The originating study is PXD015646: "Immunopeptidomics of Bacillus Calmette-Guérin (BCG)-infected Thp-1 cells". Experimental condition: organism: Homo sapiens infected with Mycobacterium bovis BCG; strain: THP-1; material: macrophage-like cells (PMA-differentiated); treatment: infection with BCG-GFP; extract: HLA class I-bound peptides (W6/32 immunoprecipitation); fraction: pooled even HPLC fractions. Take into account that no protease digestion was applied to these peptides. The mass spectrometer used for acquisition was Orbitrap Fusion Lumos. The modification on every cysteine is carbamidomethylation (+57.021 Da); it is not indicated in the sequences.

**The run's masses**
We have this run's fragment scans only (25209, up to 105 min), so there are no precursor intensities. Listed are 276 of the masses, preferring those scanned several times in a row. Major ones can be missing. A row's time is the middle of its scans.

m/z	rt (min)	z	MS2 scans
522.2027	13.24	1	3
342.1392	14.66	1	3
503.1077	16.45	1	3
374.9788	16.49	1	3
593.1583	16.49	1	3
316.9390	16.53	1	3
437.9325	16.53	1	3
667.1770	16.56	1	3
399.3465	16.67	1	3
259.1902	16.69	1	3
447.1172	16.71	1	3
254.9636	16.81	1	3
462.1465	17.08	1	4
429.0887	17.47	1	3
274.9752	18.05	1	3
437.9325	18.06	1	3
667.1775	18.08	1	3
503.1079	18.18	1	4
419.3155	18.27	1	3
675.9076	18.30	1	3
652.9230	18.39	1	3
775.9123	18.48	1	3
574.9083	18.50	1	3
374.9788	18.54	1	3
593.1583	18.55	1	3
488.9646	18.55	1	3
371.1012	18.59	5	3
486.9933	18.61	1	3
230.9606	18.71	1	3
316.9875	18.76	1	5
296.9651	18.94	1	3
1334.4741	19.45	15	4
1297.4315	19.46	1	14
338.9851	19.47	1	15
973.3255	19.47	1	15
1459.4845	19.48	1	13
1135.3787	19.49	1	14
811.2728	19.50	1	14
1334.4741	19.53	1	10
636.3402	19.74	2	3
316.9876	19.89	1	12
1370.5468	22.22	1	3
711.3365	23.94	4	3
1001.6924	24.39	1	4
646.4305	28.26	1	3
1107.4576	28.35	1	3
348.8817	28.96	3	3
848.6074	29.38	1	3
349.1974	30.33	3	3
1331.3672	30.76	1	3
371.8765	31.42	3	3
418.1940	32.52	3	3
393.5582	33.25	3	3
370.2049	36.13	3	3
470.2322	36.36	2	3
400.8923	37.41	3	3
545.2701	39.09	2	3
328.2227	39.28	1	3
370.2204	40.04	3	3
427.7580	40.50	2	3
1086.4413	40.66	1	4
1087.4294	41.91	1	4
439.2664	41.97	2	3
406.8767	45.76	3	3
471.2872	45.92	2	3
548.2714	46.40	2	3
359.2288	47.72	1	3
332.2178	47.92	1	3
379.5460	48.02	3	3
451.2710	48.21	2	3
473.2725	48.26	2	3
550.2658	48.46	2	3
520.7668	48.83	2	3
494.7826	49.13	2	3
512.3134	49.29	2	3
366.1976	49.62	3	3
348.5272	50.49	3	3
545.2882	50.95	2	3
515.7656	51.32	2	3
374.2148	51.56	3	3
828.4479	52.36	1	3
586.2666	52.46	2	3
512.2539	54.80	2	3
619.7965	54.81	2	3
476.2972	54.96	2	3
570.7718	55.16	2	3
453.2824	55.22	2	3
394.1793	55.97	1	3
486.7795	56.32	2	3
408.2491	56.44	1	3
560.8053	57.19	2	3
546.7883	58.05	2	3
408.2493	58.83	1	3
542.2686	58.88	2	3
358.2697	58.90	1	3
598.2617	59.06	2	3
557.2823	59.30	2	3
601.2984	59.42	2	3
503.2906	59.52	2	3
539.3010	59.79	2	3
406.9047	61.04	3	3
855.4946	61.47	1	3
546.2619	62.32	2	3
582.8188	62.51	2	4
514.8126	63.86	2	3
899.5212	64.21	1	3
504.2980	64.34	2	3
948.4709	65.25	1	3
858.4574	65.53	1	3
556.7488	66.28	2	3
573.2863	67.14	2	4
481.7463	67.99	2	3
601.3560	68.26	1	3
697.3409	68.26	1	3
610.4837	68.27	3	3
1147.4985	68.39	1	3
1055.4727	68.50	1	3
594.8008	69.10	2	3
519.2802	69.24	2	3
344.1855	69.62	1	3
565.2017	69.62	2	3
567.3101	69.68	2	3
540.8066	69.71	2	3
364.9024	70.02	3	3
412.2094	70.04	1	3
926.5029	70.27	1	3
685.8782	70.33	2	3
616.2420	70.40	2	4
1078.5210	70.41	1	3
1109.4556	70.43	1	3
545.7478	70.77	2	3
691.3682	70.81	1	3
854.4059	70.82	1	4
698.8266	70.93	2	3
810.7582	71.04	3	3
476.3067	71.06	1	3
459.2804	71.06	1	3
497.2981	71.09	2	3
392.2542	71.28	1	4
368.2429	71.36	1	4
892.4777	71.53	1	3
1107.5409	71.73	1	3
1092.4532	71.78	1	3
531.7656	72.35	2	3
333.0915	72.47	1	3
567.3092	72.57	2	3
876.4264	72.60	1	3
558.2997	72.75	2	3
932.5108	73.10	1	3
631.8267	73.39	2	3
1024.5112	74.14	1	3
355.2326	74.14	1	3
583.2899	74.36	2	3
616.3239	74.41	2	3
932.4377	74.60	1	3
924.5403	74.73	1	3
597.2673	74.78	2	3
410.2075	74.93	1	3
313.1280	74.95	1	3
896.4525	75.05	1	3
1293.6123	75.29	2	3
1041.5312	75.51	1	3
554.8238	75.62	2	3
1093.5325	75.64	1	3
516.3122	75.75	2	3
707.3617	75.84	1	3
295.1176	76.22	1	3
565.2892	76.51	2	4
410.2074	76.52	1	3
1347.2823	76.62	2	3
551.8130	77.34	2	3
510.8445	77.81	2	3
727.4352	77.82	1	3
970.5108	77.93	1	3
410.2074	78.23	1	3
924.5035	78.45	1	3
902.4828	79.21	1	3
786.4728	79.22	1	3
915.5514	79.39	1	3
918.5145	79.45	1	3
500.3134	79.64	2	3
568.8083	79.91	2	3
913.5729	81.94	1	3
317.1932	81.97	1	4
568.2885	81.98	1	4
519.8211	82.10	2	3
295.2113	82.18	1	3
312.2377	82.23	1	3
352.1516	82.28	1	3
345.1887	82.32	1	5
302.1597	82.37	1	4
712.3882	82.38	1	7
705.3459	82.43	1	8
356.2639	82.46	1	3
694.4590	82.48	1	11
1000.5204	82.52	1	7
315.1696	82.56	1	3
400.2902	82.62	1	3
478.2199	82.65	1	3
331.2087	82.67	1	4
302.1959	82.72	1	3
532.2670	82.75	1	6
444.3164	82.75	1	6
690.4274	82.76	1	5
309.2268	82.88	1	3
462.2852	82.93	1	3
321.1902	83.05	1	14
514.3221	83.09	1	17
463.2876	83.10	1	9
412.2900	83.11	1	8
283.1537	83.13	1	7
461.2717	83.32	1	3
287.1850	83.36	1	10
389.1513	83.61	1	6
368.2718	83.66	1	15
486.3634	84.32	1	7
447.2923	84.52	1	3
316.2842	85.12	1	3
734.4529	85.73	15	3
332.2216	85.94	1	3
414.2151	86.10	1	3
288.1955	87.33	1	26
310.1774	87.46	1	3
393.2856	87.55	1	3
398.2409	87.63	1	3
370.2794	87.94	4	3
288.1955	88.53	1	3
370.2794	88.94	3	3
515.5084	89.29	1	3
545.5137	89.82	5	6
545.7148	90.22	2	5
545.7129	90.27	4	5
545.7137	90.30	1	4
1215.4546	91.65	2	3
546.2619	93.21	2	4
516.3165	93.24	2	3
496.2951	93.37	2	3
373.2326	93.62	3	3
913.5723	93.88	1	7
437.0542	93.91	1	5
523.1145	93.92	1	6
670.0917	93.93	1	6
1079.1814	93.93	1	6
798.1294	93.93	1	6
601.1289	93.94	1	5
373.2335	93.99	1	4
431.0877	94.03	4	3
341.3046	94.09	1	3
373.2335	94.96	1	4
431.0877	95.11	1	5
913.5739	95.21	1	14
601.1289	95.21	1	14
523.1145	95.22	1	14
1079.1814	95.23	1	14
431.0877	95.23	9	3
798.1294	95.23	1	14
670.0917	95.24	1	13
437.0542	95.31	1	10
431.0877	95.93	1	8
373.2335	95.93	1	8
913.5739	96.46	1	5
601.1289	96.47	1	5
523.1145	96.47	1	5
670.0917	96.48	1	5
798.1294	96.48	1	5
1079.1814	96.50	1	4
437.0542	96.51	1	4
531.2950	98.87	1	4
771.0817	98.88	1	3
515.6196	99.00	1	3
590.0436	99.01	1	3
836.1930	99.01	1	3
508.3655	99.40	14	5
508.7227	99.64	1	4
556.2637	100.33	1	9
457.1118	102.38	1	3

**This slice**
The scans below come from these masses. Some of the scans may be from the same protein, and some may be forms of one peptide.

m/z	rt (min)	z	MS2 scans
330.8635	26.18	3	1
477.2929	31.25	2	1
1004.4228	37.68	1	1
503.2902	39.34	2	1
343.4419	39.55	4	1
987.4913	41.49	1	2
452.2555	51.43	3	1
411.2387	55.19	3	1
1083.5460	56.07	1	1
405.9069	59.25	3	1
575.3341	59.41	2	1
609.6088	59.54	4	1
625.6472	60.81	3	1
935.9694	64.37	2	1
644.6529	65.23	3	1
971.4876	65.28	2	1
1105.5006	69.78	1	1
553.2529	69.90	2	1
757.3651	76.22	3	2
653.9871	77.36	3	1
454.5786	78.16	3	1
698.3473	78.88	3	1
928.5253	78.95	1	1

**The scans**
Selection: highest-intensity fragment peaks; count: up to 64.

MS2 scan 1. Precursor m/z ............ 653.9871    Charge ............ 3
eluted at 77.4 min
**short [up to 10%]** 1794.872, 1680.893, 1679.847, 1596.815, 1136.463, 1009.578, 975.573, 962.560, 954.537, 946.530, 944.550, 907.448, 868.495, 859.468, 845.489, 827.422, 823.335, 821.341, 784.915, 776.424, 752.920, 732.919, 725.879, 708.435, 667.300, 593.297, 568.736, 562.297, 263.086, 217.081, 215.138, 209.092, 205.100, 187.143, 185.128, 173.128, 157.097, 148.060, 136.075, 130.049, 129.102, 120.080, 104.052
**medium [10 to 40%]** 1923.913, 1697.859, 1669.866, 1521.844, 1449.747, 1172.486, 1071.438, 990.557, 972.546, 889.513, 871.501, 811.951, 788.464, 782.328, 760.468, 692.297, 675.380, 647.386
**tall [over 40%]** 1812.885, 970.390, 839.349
Peak annotations: imm. M (104.052); imm. F (120.080); y1-H2O (130.049); imm. Y (136.075); y1 (148.060); internal-LT-CO (187.143); internal-LT (215.138); internal-TD (217.081); y2 (263.086); b4 (562.297); a5 (647.386); y5 (667.300); b5 (675.380); a6 (760.468); y6 (782.328); b6 (788.464); y7-H2O (821.341); y7 (839.349); b7-H2O (871.501); b7 (889.513); a8 (962.560); y8 (970.390); b8-H2O (972.546); b8 (990.557); y9 (1071.438); y10 (1172.486); b12 (1449.747); b13 (1596.815); a14 (1669.866); b14-H2O (1679.847); b14 (1697.859); b15-H2O (1794.872); b15 (1812.885)
Peptide call: YLRELLTTMGDRFTDE (99%)
Protein: Myosin regulatory light chain 12A (MYL12A, P19105, Homo sapiens) (or a close relative)

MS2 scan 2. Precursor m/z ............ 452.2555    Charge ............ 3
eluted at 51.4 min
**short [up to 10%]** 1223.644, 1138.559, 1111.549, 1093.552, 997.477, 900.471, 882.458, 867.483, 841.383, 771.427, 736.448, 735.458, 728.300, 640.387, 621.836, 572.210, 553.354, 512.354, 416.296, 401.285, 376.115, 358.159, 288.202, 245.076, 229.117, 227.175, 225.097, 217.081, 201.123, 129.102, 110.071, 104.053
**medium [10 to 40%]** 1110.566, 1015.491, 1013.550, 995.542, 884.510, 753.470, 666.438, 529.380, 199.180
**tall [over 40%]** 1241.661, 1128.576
Peak annotations: imm. M (104.053); imm. H (110.071); a2 (199.180); internal-LD-CO (201.123); internal-DE-CO (217.081); internal-SH (225.097); b2 (227.175); internal-LD (229.117); internal-DE (245.076); y2 (288.202); internal-LDE (358.159); internal-DEM (376.115); y3 (401.285); y4-NH3 (512.354); y4 (529.380); y5 (666.438); y6-H2O (735.458); y6-NH3 (736.448); y6 (753.470); y7-NH3 (867.483); y7 (884.510); y8-H2O (995.542); y8 (1013.550); y9-H2O (1110.566); y9-NH3 (1111.549); y9 (1128.576); b10 (1223.644); y10 (1241.661)
Peptide call: ILDEMSHKLRL (99%)
Protein: Dihydroxyacetone phosphate acyltransferase (GNPAT, O15228, Homo sapiens)

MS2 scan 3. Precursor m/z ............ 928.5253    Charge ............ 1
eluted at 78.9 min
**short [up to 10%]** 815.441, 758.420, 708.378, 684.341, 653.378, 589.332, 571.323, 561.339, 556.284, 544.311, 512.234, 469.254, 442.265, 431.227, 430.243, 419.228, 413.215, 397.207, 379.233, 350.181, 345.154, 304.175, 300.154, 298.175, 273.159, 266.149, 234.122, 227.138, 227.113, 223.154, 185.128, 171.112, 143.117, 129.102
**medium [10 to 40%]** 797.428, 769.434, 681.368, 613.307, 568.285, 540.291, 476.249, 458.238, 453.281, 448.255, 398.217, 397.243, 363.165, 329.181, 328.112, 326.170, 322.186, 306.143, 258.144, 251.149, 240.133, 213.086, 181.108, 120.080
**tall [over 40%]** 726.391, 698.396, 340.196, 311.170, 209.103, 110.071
Peak annotations: imm. H (110.071); imm. F (120.080); a2 (143.117); b2 (171.112); internal-HA-CO (181.108); y2-H2O (185.128); internal-HA (209.103); internal-LH-CO (223.154); internal-LH (251.149); b3 (258.144); internal-SAF (306.143); b4-H2O (311.170); y3-H2O (322.186); b4 (329.181); y3 (340.196); internal-FLH (398.217); internal-LSAF (419.228); a5 (448.255); y4 (453.281); b5-H2O (458.238); internal-AFLH (469.254); b5 (476.249); a6 (561.339); b6-H2O (571.323); b6 (589.332); a7 (698.396); b7-H2O (708.378); b7 (726.391); y7 (758.420); a8 (769.434); b8 (797.428)
Peptide call: GLSAFLHAL (95%)
Protein: V-type proton ATPase 116 kDa subunit a 3 (TCIRG1, Q13488, Homo sapiens) (or a close relative)

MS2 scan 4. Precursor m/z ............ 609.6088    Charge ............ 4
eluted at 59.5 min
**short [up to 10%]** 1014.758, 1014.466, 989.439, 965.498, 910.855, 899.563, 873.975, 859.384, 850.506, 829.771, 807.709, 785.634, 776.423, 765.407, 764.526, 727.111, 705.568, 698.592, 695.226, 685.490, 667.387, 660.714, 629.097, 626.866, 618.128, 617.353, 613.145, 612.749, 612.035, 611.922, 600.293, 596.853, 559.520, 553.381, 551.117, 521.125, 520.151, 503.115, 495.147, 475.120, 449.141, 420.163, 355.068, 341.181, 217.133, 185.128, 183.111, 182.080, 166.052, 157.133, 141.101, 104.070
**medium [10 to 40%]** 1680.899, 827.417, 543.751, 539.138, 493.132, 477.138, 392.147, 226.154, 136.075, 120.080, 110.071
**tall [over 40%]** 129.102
Peak annotations: nothing assigned
Peptide call: no reliable match

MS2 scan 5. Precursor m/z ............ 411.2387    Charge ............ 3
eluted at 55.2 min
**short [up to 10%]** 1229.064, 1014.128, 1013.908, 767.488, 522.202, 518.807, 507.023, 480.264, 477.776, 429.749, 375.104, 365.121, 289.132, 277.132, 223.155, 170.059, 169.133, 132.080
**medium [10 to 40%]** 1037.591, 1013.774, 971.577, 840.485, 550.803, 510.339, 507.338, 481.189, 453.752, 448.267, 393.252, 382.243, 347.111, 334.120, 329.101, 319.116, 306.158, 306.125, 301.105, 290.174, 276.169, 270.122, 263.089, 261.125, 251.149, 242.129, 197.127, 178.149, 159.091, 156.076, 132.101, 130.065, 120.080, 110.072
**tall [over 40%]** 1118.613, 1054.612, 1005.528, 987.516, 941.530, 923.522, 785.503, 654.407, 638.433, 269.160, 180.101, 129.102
Peak annotations: imm. H (110.072); imm. F (120.080); y1 (132.101); imm. W (159.091); b2-CH4SO (197.127); y2-H2O (251.149); b2 (261.125); y2 (269.160); y3 (382.243); y6^2 (393.252); y7-NH3^2 (477.776); internal-M(+15.99)WF (481.189); internal-KKLH (507.338); y4 (510.339); b8^2 (550.803); y5 (638.433); y6 (785.503); y7 (971.577); y8-CH4SO (1054.612); y8 (1118.613)
Peptide call: IM(+15.99)WFKKLHL (99%)
Protein: Peroxisomal acyl-coenzyme A oxidase 1 (ACOX1, Q15067, Homo sapiens)

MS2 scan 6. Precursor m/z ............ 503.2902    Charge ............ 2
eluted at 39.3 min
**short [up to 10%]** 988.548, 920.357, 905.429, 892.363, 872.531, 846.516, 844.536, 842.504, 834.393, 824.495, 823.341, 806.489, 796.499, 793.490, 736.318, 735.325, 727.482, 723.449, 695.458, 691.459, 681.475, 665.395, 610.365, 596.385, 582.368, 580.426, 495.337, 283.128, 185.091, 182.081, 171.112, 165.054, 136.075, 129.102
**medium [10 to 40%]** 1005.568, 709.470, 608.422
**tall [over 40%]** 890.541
Peak annotations: imm. Y (136.075); y1 (182.081); a2 (185.091); y2 (283.128); internal-PKRI (495.337); a5 (582.368); internal-PKRII (608.422); b5 (610.365); y5 (665.395); a6 (695.458); internal-PKRIIT (709.470); b6 (723.449); y6 (793.490); a7 (796.499); b7-H2O (806.489); b7 (824.495); y7-H2O (872.531); y7 (890.541); precursor (1005.568)
Peptide call: DPKRIITY (99%)
Protein: FMR1-interacting protein NUFIP2 (NUFIP2, Q7Z417, Homo sapiens)

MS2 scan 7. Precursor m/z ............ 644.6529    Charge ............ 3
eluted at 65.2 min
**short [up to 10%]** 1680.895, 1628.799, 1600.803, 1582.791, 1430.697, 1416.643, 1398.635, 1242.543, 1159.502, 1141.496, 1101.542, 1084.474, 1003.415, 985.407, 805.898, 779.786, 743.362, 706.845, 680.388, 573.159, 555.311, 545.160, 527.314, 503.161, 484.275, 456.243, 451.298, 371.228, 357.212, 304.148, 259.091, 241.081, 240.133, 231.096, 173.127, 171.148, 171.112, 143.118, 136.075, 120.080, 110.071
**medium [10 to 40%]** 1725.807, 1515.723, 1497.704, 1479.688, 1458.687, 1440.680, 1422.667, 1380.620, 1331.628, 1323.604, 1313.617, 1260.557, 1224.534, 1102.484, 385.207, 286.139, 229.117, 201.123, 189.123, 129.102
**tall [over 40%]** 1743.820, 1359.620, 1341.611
Peak annotations: y2-H2O (171.112); internal-TV-CO (173.127); y2 (189.123); internal-TV (201.123); internal-ID (229.117); a2 (231.096); b2-H2O (241.081); b2 (259.091); y3-H2O (286.139); y3 (304.148); internal-VGTV (357.212); internal-VGID (385.207); y5-H2O (456.243); b4 (503.161); y6-H2O (555.311); b15-H2O^2 (805.898); b8-H2O (985.407); b8 (1003.415); b9-H2O (1084.474); b9 (1102.484); b10-H2O (1141.496); b10 (1159.502); b11-H2O (1242.543); b11 (1260.557); a12 (1331.628); b12-H2O (1341.611); b12 (1359.620); a13 (1430.697); b13-H2O (1440.680); b13 (1458.687); b14-H2O (1497.704); b14 (1515.723); a15 (1600.803); b15 (1628.799); b16-H2O (1725.807); b16 (1743.820)
Peptide call: EEEDKKEDVGTVVGIDLG (99%)
Protein: Endoplasmic reticulum chaperone BiP (HSPA5, P11021, Homo sapiens)

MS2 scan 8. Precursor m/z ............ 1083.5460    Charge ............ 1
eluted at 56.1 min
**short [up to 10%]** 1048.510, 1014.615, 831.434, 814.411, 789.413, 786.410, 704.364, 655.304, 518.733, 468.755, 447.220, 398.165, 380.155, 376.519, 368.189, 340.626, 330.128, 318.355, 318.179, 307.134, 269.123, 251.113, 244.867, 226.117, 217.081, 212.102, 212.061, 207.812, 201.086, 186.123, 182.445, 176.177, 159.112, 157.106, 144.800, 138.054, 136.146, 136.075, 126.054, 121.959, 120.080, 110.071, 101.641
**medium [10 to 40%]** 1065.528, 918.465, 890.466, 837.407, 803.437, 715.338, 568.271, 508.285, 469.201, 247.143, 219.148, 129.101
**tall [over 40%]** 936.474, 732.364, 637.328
Peak annotations: imm. F (120.080); internal-AE (201.086); a2 (219.148); b2 (247.143); b3 (318.179); internal-AEE (330.128); b4 (447.220); y4 (508.285); y5 (637.328); b6-NH3 (715.338); b6 (732.364); a7 (803.437); b7-NH3 (814.411); b7 (831.434); y7 (837.407); a8 (890.466); b8 (918.465); y8 (936.474); precursor-H2O (1065.528)
Peptide call: FVAEERVSF (99%)
Protein: WD repeat- and FYVE domain-containing protein 4 (WDFY4, Q6ZS81, Homo sapiens)

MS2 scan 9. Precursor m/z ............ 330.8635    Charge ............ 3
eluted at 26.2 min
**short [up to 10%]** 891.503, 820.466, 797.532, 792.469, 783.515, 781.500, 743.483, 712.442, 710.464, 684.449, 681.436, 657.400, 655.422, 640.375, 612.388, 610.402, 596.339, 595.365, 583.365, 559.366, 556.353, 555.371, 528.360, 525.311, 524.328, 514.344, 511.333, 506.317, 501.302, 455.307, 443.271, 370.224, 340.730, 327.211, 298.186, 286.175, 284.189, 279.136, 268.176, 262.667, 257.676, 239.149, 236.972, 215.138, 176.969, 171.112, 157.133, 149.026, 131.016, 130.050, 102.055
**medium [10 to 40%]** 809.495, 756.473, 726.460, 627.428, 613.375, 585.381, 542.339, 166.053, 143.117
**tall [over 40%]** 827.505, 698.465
Peak annotations: a2 (143.117); b2 (171.112); b5-H2O^2 (262.667); b6-H2O^2 (298.186); b3 (327.211); internal-RKSA (443.271); b4 (455.307); a5 (514.344); b5-H2O (524.328); b5-NH3 (525.311); b5 (542.339); a6 (585.381); b6-H2O (595.365); b6 (613.375); a7 (698.465); b7 (726.460); y7-CH4SO (756.473); b8-CH4SO (809.495); y7 (820.466)
Peptide call: AVRKSAIM(+15.99)V (90%)
Protein: Peroxisomal acyl-coenzyme A oxidase 1 (ACOX1, Q15067, Homo sapiens)

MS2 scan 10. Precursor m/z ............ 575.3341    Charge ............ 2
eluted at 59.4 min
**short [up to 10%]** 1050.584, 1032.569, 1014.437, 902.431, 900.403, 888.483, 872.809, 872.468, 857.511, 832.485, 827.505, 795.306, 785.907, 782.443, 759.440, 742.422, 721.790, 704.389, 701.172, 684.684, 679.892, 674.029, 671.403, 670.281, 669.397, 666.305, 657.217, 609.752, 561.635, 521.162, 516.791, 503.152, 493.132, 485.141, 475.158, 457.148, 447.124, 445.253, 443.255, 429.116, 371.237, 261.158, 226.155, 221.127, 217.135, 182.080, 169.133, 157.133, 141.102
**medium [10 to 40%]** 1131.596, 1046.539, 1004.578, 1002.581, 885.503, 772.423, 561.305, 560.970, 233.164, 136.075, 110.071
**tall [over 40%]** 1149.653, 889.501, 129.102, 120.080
Peak annotations: imm. F (120.080); a2 (233.164); b2 (261.158); b7^2 (443.255); y7^2 (445.253); b8^2 (516.791); y5 (704.389); y6 (832.485); a7 (857.511); y7-NH3 (872.468); b7 (885.503); y7 (889.501); y8 (1002.581); a8 (1004.578); b8 (1032.569); precursor (1149.653)
Peptide call: FLGKRPWFV (99%)
Protein: Glutathione S-transferase Mu 4 (GSTM4, Q03013, Homo sapiens)

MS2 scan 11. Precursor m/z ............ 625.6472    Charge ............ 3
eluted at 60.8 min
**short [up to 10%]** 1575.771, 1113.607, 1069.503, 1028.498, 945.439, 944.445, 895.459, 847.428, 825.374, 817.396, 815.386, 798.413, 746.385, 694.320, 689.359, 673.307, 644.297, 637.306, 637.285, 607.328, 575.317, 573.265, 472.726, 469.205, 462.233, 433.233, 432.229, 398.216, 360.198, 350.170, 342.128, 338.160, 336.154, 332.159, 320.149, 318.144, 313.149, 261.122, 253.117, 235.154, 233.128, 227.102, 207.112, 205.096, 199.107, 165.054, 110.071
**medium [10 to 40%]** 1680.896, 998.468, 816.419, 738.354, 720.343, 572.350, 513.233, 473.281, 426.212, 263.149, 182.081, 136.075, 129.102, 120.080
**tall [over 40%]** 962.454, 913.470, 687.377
Peak annotations: imm. F (120.080); internal-PE-CO (199.107); b2 (205.096); internal-PE (227.102); internal-DPE (342.128); y3 (360.198); b4 (462.233); b9-H2O^2 (472.726); y4 (473.281); y5 (572.350); b5 (575.317); y6 (687.377); b6 (689.359); b7 (746.385); y7-H2O (798.413); y7 (816.419); b8 (847.428); y8-H2O (895.459); y8 (913.470); b9-H2O (944.445); b9 (962.454); y9 (1028.498)
Peptide call: FGEKLNGTDPEDVIRNA (99%)
Protein: Myosin regulatory light chain 12A (MYL12A, P19105, Homo sapiens) (or a close relative)

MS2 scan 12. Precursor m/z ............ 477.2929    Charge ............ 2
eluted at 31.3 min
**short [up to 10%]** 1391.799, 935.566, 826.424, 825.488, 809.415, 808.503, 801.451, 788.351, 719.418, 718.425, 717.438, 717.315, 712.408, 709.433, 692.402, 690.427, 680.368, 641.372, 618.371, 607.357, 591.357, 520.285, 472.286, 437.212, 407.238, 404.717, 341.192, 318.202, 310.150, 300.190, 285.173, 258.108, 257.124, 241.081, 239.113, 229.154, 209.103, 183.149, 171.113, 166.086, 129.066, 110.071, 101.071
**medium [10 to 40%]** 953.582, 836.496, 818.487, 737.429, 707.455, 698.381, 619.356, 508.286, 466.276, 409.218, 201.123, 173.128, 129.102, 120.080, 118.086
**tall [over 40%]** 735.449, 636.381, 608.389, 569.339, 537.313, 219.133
Peak annotations: imm. H (110.071); y1 (118.086); internal-AV (171.113); y2-H2O (201.123); internal-HA (209.103); y2 (219.133); internal-TH (239.113); y3-H2O (300.190); internal-THA (310.150); y3 (318.202); internal-HAVV (407.238); internal-VTHA (409.218); b4 (466.276); b5-NH3 (520.285); b5 (537.313); y6-H2O (607.357); a6 (608.389); b6-H2O (618.371); b6-NH3 (619.356); b6 (636.381); a7 (707.455); b7-H2O (717.438); b7-NH3 (718.425); b7 (735.449); a8 (808.503); b8-H2O (818.487); y8 (825.488); b8 (836.496)
Peptide call: KVTHAVVTV (99%)
Protein: Endoplasmic reticulum chaperone BiP (HSPA5, P11021, Homo sapiens)

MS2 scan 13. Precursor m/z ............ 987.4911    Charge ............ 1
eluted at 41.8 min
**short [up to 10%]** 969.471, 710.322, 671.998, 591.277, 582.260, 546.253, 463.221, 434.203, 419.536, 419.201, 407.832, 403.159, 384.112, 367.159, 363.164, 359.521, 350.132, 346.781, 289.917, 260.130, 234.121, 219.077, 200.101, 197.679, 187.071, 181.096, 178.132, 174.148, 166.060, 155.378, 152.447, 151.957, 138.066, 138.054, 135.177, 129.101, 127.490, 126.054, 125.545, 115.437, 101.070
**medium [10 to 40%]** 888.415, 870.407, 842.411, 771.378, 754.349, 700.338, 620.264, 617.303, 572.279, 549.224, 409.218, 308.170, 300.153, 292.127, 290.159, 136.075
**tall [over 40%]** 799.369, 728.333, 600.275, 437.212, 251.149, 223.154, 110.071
Peak annotations: imm. Q (101.070); imm. H (110.071); imm. Y (136.075); internal-GE (187.071); internal-QA (200.101); a2 (223.154); b2 (251.149); internal-YQ (292.127); internal-LGE (300.153); b3 (308.170); internal-GEY (350.132); internal-YQA (363.164); a4 (409.218); b4-H2O (419.201); internal-YQAA (434.203); b4 (437.212); a5 (572.279); b5-H2O (582.260); b5 (600.275); a6 (700.338); b6-H2O (710.322); b6 (728.333); a7 (771.378); b7 (799.369); a8 (842.411); b8 (870.407); precursor-H2O (969.471)
Peptide call: HLGEYQAAV (99%)
Protein: Clathrin heavy chain 1 (CLTC, Q00610, Homo sapiens) (or a close relative)

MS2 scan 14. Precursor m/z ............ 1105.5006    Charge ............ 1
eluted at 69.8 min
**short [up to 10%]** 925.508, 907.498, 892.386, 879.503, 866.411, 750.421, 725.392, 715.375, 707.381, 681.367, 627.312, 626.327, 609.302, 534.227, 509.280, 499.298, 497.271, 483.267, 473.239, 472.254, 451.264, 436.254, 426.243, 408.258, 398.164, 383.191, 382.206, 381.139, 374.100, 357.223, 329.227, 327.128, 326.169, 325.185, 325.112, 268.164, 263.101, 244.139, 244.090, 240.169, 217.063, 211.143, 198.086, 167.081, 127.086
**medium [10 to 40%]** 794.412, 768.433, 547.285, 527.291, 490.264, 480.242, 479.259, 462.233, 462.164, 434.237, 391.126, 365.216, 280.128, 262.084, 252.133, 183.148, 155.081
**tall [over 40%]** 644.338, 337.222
Peak annotations: b2-CH4SO (198.086); internal-PGP (252.133); b2 (262.084); internal-GPI (268.164); y2 (280.128); internal-PIN (325.185); b3-CH4SO (327.128); internal-PGPI (365.216); internal-GPIN (382.206); b3 (391.126); b4-CH4SO (398.164); b4 (462.164); y4-H2O (472.254); internal-PGPIN (479.259); y4 (490.264); y5 (547.285); y6-NH3 (627.312); y6 (644.338); y7 (715.375)
Peptide call: M(+15.99)NEAPGPINF (99%)
Protein: Myosin regulatory light chain 12A (MYL12A, P19105, Homo sapiens) (or a close relative)

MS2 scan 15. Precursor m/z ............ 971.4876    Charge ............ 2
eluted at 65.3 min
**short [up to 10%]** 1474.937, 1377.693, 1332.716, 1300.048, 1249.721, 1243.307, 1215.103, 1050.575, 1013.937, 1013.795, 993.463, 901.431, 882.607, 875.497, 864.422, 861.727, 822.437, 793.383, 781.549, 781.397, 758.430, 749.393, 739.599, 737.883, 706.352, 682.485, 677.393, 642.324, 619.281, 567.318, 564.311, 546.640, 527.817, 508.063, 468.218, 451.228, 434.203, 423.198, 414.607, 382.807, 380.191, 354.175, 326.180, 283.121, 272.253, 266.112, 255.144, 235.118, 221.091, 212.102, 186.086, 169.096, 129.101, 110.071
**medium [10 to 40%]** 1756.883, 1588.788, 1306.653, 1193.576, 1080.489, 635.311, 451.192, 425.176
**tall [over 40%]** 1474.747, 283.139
Peak annotations: imm. H (110.071); internal-PA (169.096); b2 (186.086); internal-NP (212.102); internal-PH (235.118); a3 (255.144); b3-NH3 (266.112); b3 (283.139); a4 (326.180); b4 (354.175); internal-PANP (380.191); y4 (425.176); b5-NH3 (451.192); internal-PANPA (451.228); b5 (468.218); internal-PANPAI (564.311); b7-NH3 (619.281); y6 (635.311); y7 (706.352); y15^2 (737.883); b8 (749.393); y8 (793.383); y9 (864.422); y10 (993.463); y11 (1080.489); y12 (1193.576); y13 (1306.653); y14 (1377.693); y15 (1474.747); y16 (1588.788); y18 (1756.883)
Peptide call: ANPANPAILSEASAPIPHDG (99%)
Protein: Syntenin-1 (SDCBP, O00560, Homo sapiens)

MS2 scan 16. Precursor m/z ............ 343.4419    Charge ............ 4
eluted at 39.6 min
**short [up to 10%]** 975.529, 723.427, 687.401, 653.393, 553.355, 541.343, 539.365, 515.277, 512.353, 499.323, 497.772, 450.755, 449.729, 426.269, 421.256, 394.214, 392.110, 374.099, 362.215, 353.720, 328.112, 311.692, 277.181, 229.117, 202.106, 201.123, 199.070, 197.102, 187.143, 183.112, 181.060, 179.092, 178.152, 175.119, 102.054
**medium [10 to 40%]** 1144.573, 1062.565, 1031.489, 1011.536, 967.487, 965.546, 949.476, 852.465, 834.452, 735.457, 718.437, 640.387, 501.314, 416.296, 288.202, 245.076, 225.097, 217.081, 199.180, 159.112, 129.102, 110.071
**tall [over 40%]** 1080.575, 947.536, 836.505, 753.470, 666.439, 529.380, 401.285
Relative to scan 2, the neutral mass is about 15.99 Da heavier. Recurring here: that scan's y2, y3, y4, y5 and y6. Moved by the same mass: scan 2's y9 to 1144.573.
Peak annotations: imm. E (102.054); imm. H (110.071); internal-SH-CO (197.102); a2 (199.180); internal-LD-CO (201.123); internal-DE-CO (217.081); internal-SH (225.097); internal-LD (229.117); internal-DE (245.076); y2 (288.202); internal-DEM(+15.99)-H2O (374.099); internal-DEM(+15.99) (392.110); y3 (401.285); y7^2 (450.755); y4-NH3 (512.353); y8^2 (515.277); y4 (529.380); y5 (666.439); y6-H2O (735.457); y6 (753.470); y7-CH4SO (836.505); y8-CH4SO (965.546); y8-H2O (1011.536); y9-CH4SO (1080.575); y9 (1144.573)
Peptide call: ILDEM(+15.99)SHKLRL (99%)
Protein: Dihydroxyacetone phosphate acyltransferase (GNPAT, O15228, Homo sapiens)

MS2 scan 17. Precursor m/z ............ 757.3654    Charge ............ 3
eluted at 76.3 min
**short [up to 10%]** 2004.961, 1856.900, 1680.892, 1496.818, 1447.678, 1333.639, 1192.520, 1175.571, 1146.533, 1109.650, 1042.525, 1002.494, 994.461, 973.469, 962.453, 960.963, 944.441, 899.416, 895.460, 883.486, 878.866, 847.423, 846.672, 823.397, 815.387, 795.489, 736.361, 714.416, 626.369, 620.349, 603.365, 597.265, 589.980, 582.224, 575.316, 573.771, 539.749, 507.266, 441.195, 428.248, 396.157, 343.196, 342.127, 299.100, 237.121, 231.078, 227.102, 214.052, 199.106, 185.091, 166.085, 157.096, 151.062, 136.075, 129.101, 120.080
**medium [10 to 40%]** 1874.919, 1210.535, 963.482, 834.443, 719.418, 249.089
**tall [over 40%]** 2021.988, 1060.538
Peak annotations: imm. F (120.080); y1 (166.085); b2-CH4SO (185.091); internal-PE-CO (199.106); internal-PE (227.102); b2-H2O (231.078); y2 (237.121); b2 (249.089); internal-DPE (342.127); b3 (396.157); internal-GEKL (428.248); internal-PEDV (441.195); y4 (507.266); b10-NH3^2 (539.749); b5 (582.224); y5 (620.349); y6 (719.418); b7 (823.397); y7 (834.443); y8 (963.482); b9 (994.461); y18-H2O^2 (1002.494); y9-H2O (1042.525); y9 (1060.538); b11-CH4SO (1146.533); y10 (1175.571); b11-H2O (1192.520); b11 (1210.535); y12 (1333.639); y13 (1447.678); y17-H2O (1856.900); y17 (1874.919); y18-NH3 (2004.961); y18 (2021.988)
Peptide call: TM(+15.99)FGEKLNGTDPEDVIRNAF (99%)
Protein: Myosin regulatory light chain 12A (MYL12A, P19105, Homo sapiens) (or a close relative)

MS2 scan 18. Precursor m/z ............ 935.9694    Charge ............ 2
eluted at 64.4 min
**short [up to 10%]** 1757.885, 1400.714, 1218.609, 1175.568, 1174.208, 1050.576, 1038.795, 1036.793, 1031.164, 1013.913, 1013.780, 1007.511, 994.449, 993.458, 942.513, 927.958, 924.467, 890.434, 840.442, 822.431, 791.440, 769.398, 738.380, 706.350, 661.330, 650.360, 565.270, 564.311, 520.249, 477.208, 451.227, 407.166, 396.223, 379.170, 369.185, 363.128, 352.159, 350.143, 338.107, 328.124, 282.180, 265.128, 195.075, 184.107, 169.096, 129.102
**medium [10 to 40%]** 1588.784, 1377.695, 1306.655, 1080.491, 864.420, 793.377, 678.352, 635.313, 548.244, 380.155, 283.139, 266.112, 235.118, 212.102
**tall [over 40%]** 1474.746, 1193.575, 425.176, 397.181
Compared with scan 15, the neutral mass is about 71.04 Da lighter. The peaks in common include scan 15's y9, y10, y11, y12, y13, y14, y15 and y16. Shifted by that mass: scan 15's b3 to 212.102 (b2 here), b4 to 283.139 (b3 here), b5 to 397.181 (b4 here), b8 to 678.352 (b7 here).
Peak annotations: internal-PA (169.096); a2 (184.107); b2-NH3 (195.075); b2 (212.102); internal-PH (235.118); b3-H2O (265.128); b3-NH3 (266.112); internal-PAI (282.180); b3 (283.139); y3 (328.124); internal-PHD (350.143); a4 (369.185); b4-H2O (379.170); b4-NH3 (380.155); internal-NPAI (396.223); b4 (397.181); y4-H2O (407.166); y4 (425.176); internal-PANPA (451.227); b5-NH3 (477.208); y5-H2O (520.249); b6-NH3 (548.244); internal-PANPAI (564.311); b6 (565.270); y6 (635.313); a7 (650.360); b7-NH3 (661.330); b7 (678.352); y7 (706.350); b8 (791.440); y8 (793.377); y9 (864.420); y10 (993.458); b10 (1007.511); y11 (1080.491); y12-H2O (1175.568); y12 (1193.575); b13-H2O (1218.609); y13 (1306.655); y14 (1377.695); y15 (1474.746); y16 (1588.784)
Peptide call: NPANPAILSEASAPIPHDG (99%)
Protein: Syntenin-1 (SDCBP, O00560, Homo sapiens)

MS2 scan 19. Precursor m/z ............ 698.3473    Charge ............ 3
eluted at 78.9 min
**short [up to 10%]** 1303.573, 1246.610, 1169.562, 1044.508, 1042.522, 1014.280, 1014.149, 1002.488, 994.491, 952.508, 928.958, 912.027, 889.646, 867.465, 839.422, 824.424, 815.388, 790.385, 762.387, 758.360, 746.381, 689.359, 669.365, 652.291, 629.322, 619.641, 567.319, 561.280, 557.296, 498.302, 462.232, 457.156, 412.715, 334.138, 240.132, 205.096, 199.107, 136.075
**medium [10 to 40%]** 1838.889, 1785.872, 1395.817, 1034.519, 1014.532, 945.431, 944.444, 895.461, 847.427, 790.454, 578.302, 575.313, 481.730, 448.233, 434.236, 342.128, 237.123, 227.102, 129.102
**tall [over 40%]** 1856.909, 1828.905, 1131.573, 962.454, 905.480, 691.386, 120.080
Against scan 11, the neutral mass is about 218.10 Da heavier. The peaks in common include that scan's b2, b4, b5, b6, b7, b8 and b9. Shifted by that mass: scan 11's y3 to 578.302 (y5 here), y4 to 691.386 (y6 here), y5 to 790.454 (y7 here), y6 to 905.480 (y8 here), y7 to 1034.519 (y9 here).
Peak annotations: imm. F (120.080); internal-PE-CO (199.107); b2 (205.096); internal-PE (227.102); y2 (237.123); b3 (334.138); internal-DPE (342.128); a4 (434.236); internal-DPED (457.156); b4 (462.232); b9^2 (481.730); y5-NH3 (561.280); b5 (575.313); y5 (578.302); b12^2 (652.291); b6 (689.359); y6 (691.386); b7 (746.381); b14^2 (758.360); y7 (790.454); b8 (847.427); y8 (905.480); b17^2 (928.958); b9-H2O (944.444); b9-NH3 (945.431); b9 (962.454); b18^2 (1002.488); y9 (1034.519); y10 (1131.573); y11 (1246.610); b12 (1303.573); b16 (1785.872); a17 (1828.905); b17-H2O (1838.889); b17 (1856.909)
Peptide call: FGEKLNGTDPEDVIRNAFA (99%)
Protein: Myosin regulatory light chain 12A (MYL12A, P19105, Homo sapiens) (or a close relative)

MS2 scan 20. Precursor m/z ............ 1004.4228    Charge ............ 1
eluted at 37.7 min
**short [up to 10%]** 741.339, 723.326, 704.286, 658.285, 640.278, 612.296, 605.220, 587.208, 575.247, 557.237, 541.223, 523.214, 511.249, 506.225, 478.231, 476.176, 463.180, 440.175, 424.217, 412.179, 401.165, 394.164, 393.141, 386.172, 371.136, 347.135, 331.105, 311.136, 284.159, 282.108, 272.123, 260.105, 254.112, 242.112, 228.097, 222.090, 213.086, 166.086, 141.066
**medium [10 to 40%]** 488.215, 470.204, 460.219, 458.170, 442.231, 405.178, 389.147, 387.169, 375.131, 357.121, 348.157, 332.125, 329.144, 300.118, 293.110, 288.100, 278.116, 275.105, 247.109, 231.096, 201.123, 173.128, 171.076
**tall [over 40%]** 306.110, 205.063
Peak annotations: a2 (173.128); b2 (201.123); b3-CH4SO (284.159); internal-M(+15.99)GT-H2O (288.100); y2-H2O (293.110); internal-M(+15.99)GT (306.110); b3 (348.157); b4-H2O (387.169); internal-M(+15.99)GTS (393.141); b4 (405.178); b5-CH4SO (442.231); a5 (478.231); b5-H2O (488.215); b5 (506.225); b6-H2O (575.247)
Peptide call: TVM(+15.99)GTSTEY (99%)
Protein: WD repeat- and FYVE domain-containing protein 4 (WDFY4, Q6ZS81, Homo sapiens)

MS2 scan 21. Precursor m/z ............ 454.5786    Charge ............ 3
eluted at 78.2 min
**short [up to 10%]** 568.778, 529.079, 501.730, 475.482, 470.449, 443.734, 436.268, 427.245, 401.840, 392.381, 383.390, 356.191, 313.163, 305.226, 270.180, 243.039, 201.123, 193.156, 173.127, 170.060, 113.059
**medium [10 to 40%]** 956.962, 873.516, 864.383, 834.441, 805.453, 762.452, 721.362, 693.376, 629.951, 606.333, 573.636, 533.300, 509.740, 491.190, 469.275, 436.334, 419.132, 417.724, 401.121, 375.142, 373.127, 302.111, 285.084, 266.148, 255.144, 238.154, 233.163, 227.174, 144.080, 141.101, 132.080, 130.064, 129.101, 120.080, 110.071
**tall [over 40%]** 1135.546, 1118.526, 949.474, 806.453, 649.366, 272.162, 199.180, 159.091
Peak annotations: imm. H (110.071); imm. W (159.091); a2 (199.180); b2 (227.174); y2 (255.144); y3 (356.191); y7^2 (417.724); y4 (469.275); y5 (606.333); y6 (721.362); y7 (834.441); y8 (949.474); y9 (1135.546)
Peptide call: ILWDLDHLTHV (99%)
Protein: WD repeat- and FYVE domain-containing protein 4 (WDFY4, Q6ZS81, Homo sapiens)

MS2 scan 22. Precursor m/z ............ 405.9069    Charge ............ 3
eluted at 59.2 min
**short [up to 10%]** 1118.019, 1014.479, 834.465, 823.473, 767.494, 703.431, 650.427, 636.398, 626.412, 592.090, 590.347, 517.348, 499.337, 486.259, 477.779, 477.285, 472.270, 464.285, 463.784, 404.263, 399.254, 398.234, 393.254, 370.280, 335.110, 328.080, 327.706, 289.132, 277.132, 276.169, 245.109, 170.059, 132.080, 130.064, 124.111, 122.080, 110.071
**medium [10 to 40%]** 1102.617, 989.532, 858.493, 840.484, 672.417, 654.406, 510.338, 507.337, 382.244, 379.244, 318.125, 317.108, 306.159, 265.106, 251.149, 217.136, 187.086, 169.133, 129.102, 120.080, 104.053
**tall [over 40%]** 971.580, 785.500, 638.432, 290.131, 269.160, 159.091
Compared with scan 5, the neutral mass is about 16.00 Da lighter. The peaks in common include that scan's y2, y3, y4, y5, y6, y6^2 and y7. Shifted by that mass: that scan's y8 to 1102.617.
Peak annotations: imm. M (104.053); imm. H (110.071); imm. F (120.080); imm. W (159.091); a2 (217.136); y2-H2O (251.149); y2 (269.160); internal-FK (276.169); internal-MW-CO (290.131); internal-MW (318.125); internal-KKL (370.280); internal-KLH (379.244); y3 (382.244); y6^2 (393.254); internal-FKK (404.263); y7-NH3^2 (477.779); internal-KKLH (507.337); y4 (510.338); internal-FKKL (517.348); internal-WFKK (590.347); y5 (638.432); y6 (785.500); b6 (834.465); y7 (971.580); y8 (1102.617)
Peptide call: IMWFKKLHL (99%)
Protein: Peroxisomal acyl-coenzyme A oxidase 1 (ACOX1, Q15067, Homo sapiens)

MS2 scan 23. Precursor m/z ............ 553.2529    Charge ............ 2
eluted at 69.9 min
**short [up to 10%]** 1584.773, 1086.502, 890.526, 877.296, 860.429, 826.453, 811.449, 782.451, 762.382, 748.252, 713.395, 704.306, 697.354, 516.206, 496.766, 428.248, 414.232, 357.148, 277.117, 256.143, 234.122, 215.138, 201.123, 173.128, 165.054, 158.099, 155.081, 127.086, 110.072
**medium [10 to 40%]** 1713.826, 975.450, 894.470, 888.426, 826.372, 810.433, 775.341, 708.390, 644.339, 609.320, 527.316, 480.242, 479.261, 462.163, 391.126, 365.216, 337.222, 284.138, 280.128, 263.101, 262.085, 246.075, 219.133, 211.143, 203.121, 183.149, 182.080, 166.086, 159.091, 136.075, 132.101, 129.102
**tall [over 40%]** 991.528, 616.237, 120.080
The same neutral mass as scan 14, in a different charge state and at about the same time. The peaks in common include scan 14's b2, b3, b4, y2 and y6.
Peak annotations: imm. F (120.080); y1 (166.086); b2 (262.085); y2-NH3 (263.101); y2 (280.128); internal-PGPI (365.216); b3 (391.126); b4 (462.163); internal-PGPIN (479.261); b6 (616.237); y6 (644.339); b8 (826.372)
Peptide call: M(+15.99)NEAPGPINF (99%)
Protein: Myosin regulatory light chain 12A (MYL12A, P19105, Homo sapiens) (or a close relative)

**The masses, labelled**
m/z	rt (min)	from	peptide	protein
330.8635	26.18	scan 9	AVRKSAIM(+15.99)V	ACOX1
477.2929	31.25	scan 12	KVTHAVVTV	HSPA5
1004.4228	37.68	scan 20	TVM(+15.99)GTSTEY	WDFY4
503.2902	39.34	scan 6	DPKRIITY	NUFIP2
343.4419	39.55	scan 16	ILDEM(+15.99)SHKLRL	GNPAT
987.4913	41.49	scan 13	HLGEYQAAV	CLTC (or a close relative)
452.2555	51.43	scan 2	ILDEMSHKLRL	GNPAT
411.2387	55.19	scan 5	IM(+15.99)WFKKLHL	ACOX1
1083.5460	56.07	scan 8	FVAEERVSF	WDFY4
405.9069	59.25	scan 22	IMWFKKLHL	ACOX1
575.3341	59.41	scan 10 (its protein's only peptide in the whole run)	FLGKRPWFV	GSTM4 (rests on one peptide)
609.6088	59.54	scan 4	not assigned	-
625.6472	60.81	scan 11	FGEKLNGTDPEDVIRNA	MYL12A (or a close relative)
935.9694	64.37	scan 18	NPANPAILSEASAPIPHDG	SDCBP
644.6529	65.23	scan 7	EEEDKKEDVGTVVGIDLG	HSPA5
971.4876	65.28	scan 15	ANPANPAILSEASAPIPHDG	SDCBP
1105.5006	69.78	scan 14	M(+15.99)NEAPGPINF	MYL12A (or a close relative)
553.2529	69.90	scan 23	M(+15.99)NEAPGPINF	MYL12A (or a close relative)
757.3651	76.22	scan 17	TM(+15.99)FGEKLNGTDPEDVIRNAF	MYL12A (or a close relative)
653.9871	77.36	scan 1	YLRELLTTMGDRFTDE	MYL12A (or a close relative)
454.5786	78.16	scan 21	ILWDLDHLTHV	WDFY4
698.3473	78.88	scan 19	FGEKLNGTDPEDVIRNAFA	MYL12A (or a close relative)
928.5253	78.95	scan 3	GLSAFLHAL	TCIRG1 (or a close relative)

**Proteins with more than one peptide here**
- Scans 1, 11, 14, 17, 19 and 23: 5 peptides of Myosin regulatory light chain 12A (MYL12A, P19105, Homo sapiens). These scans cover residues 73-82, 87-107 and 121-136 of its 171 residues. Each could also come from a close relative.
- Scans 5, 9 and 22: 2 peptides of Peroxisomal acyl-coenzyme A oxidase 1 (ACOX1, Q15067, Homo sapiens). These scans cover residues 63-71 and 85-93 of its 660 residues.
- Scans 7 and 12: 2 peptides of Endoplasmic reticulum chaperone BiP (HSPA5, P11021, Homo sapiens). These scans cover residues 19-36 and 164-172 of its 654 residues.
- Scans 8, 20 and 21: 3 peptides of WD repeat- and FYVE domain-containing protein 4 (WDFY4, Q6ZS81, Homo sapiens). These scans cover residues 1042-1050, 1280-1288 and 3007-3017 of its 3184 residues.
- Scans 15 and 18: 2 peptides of Syntenin-1 (SDCBP, O00560, Homo sapiens). These scans cover residues 24-43 of its 298 residues.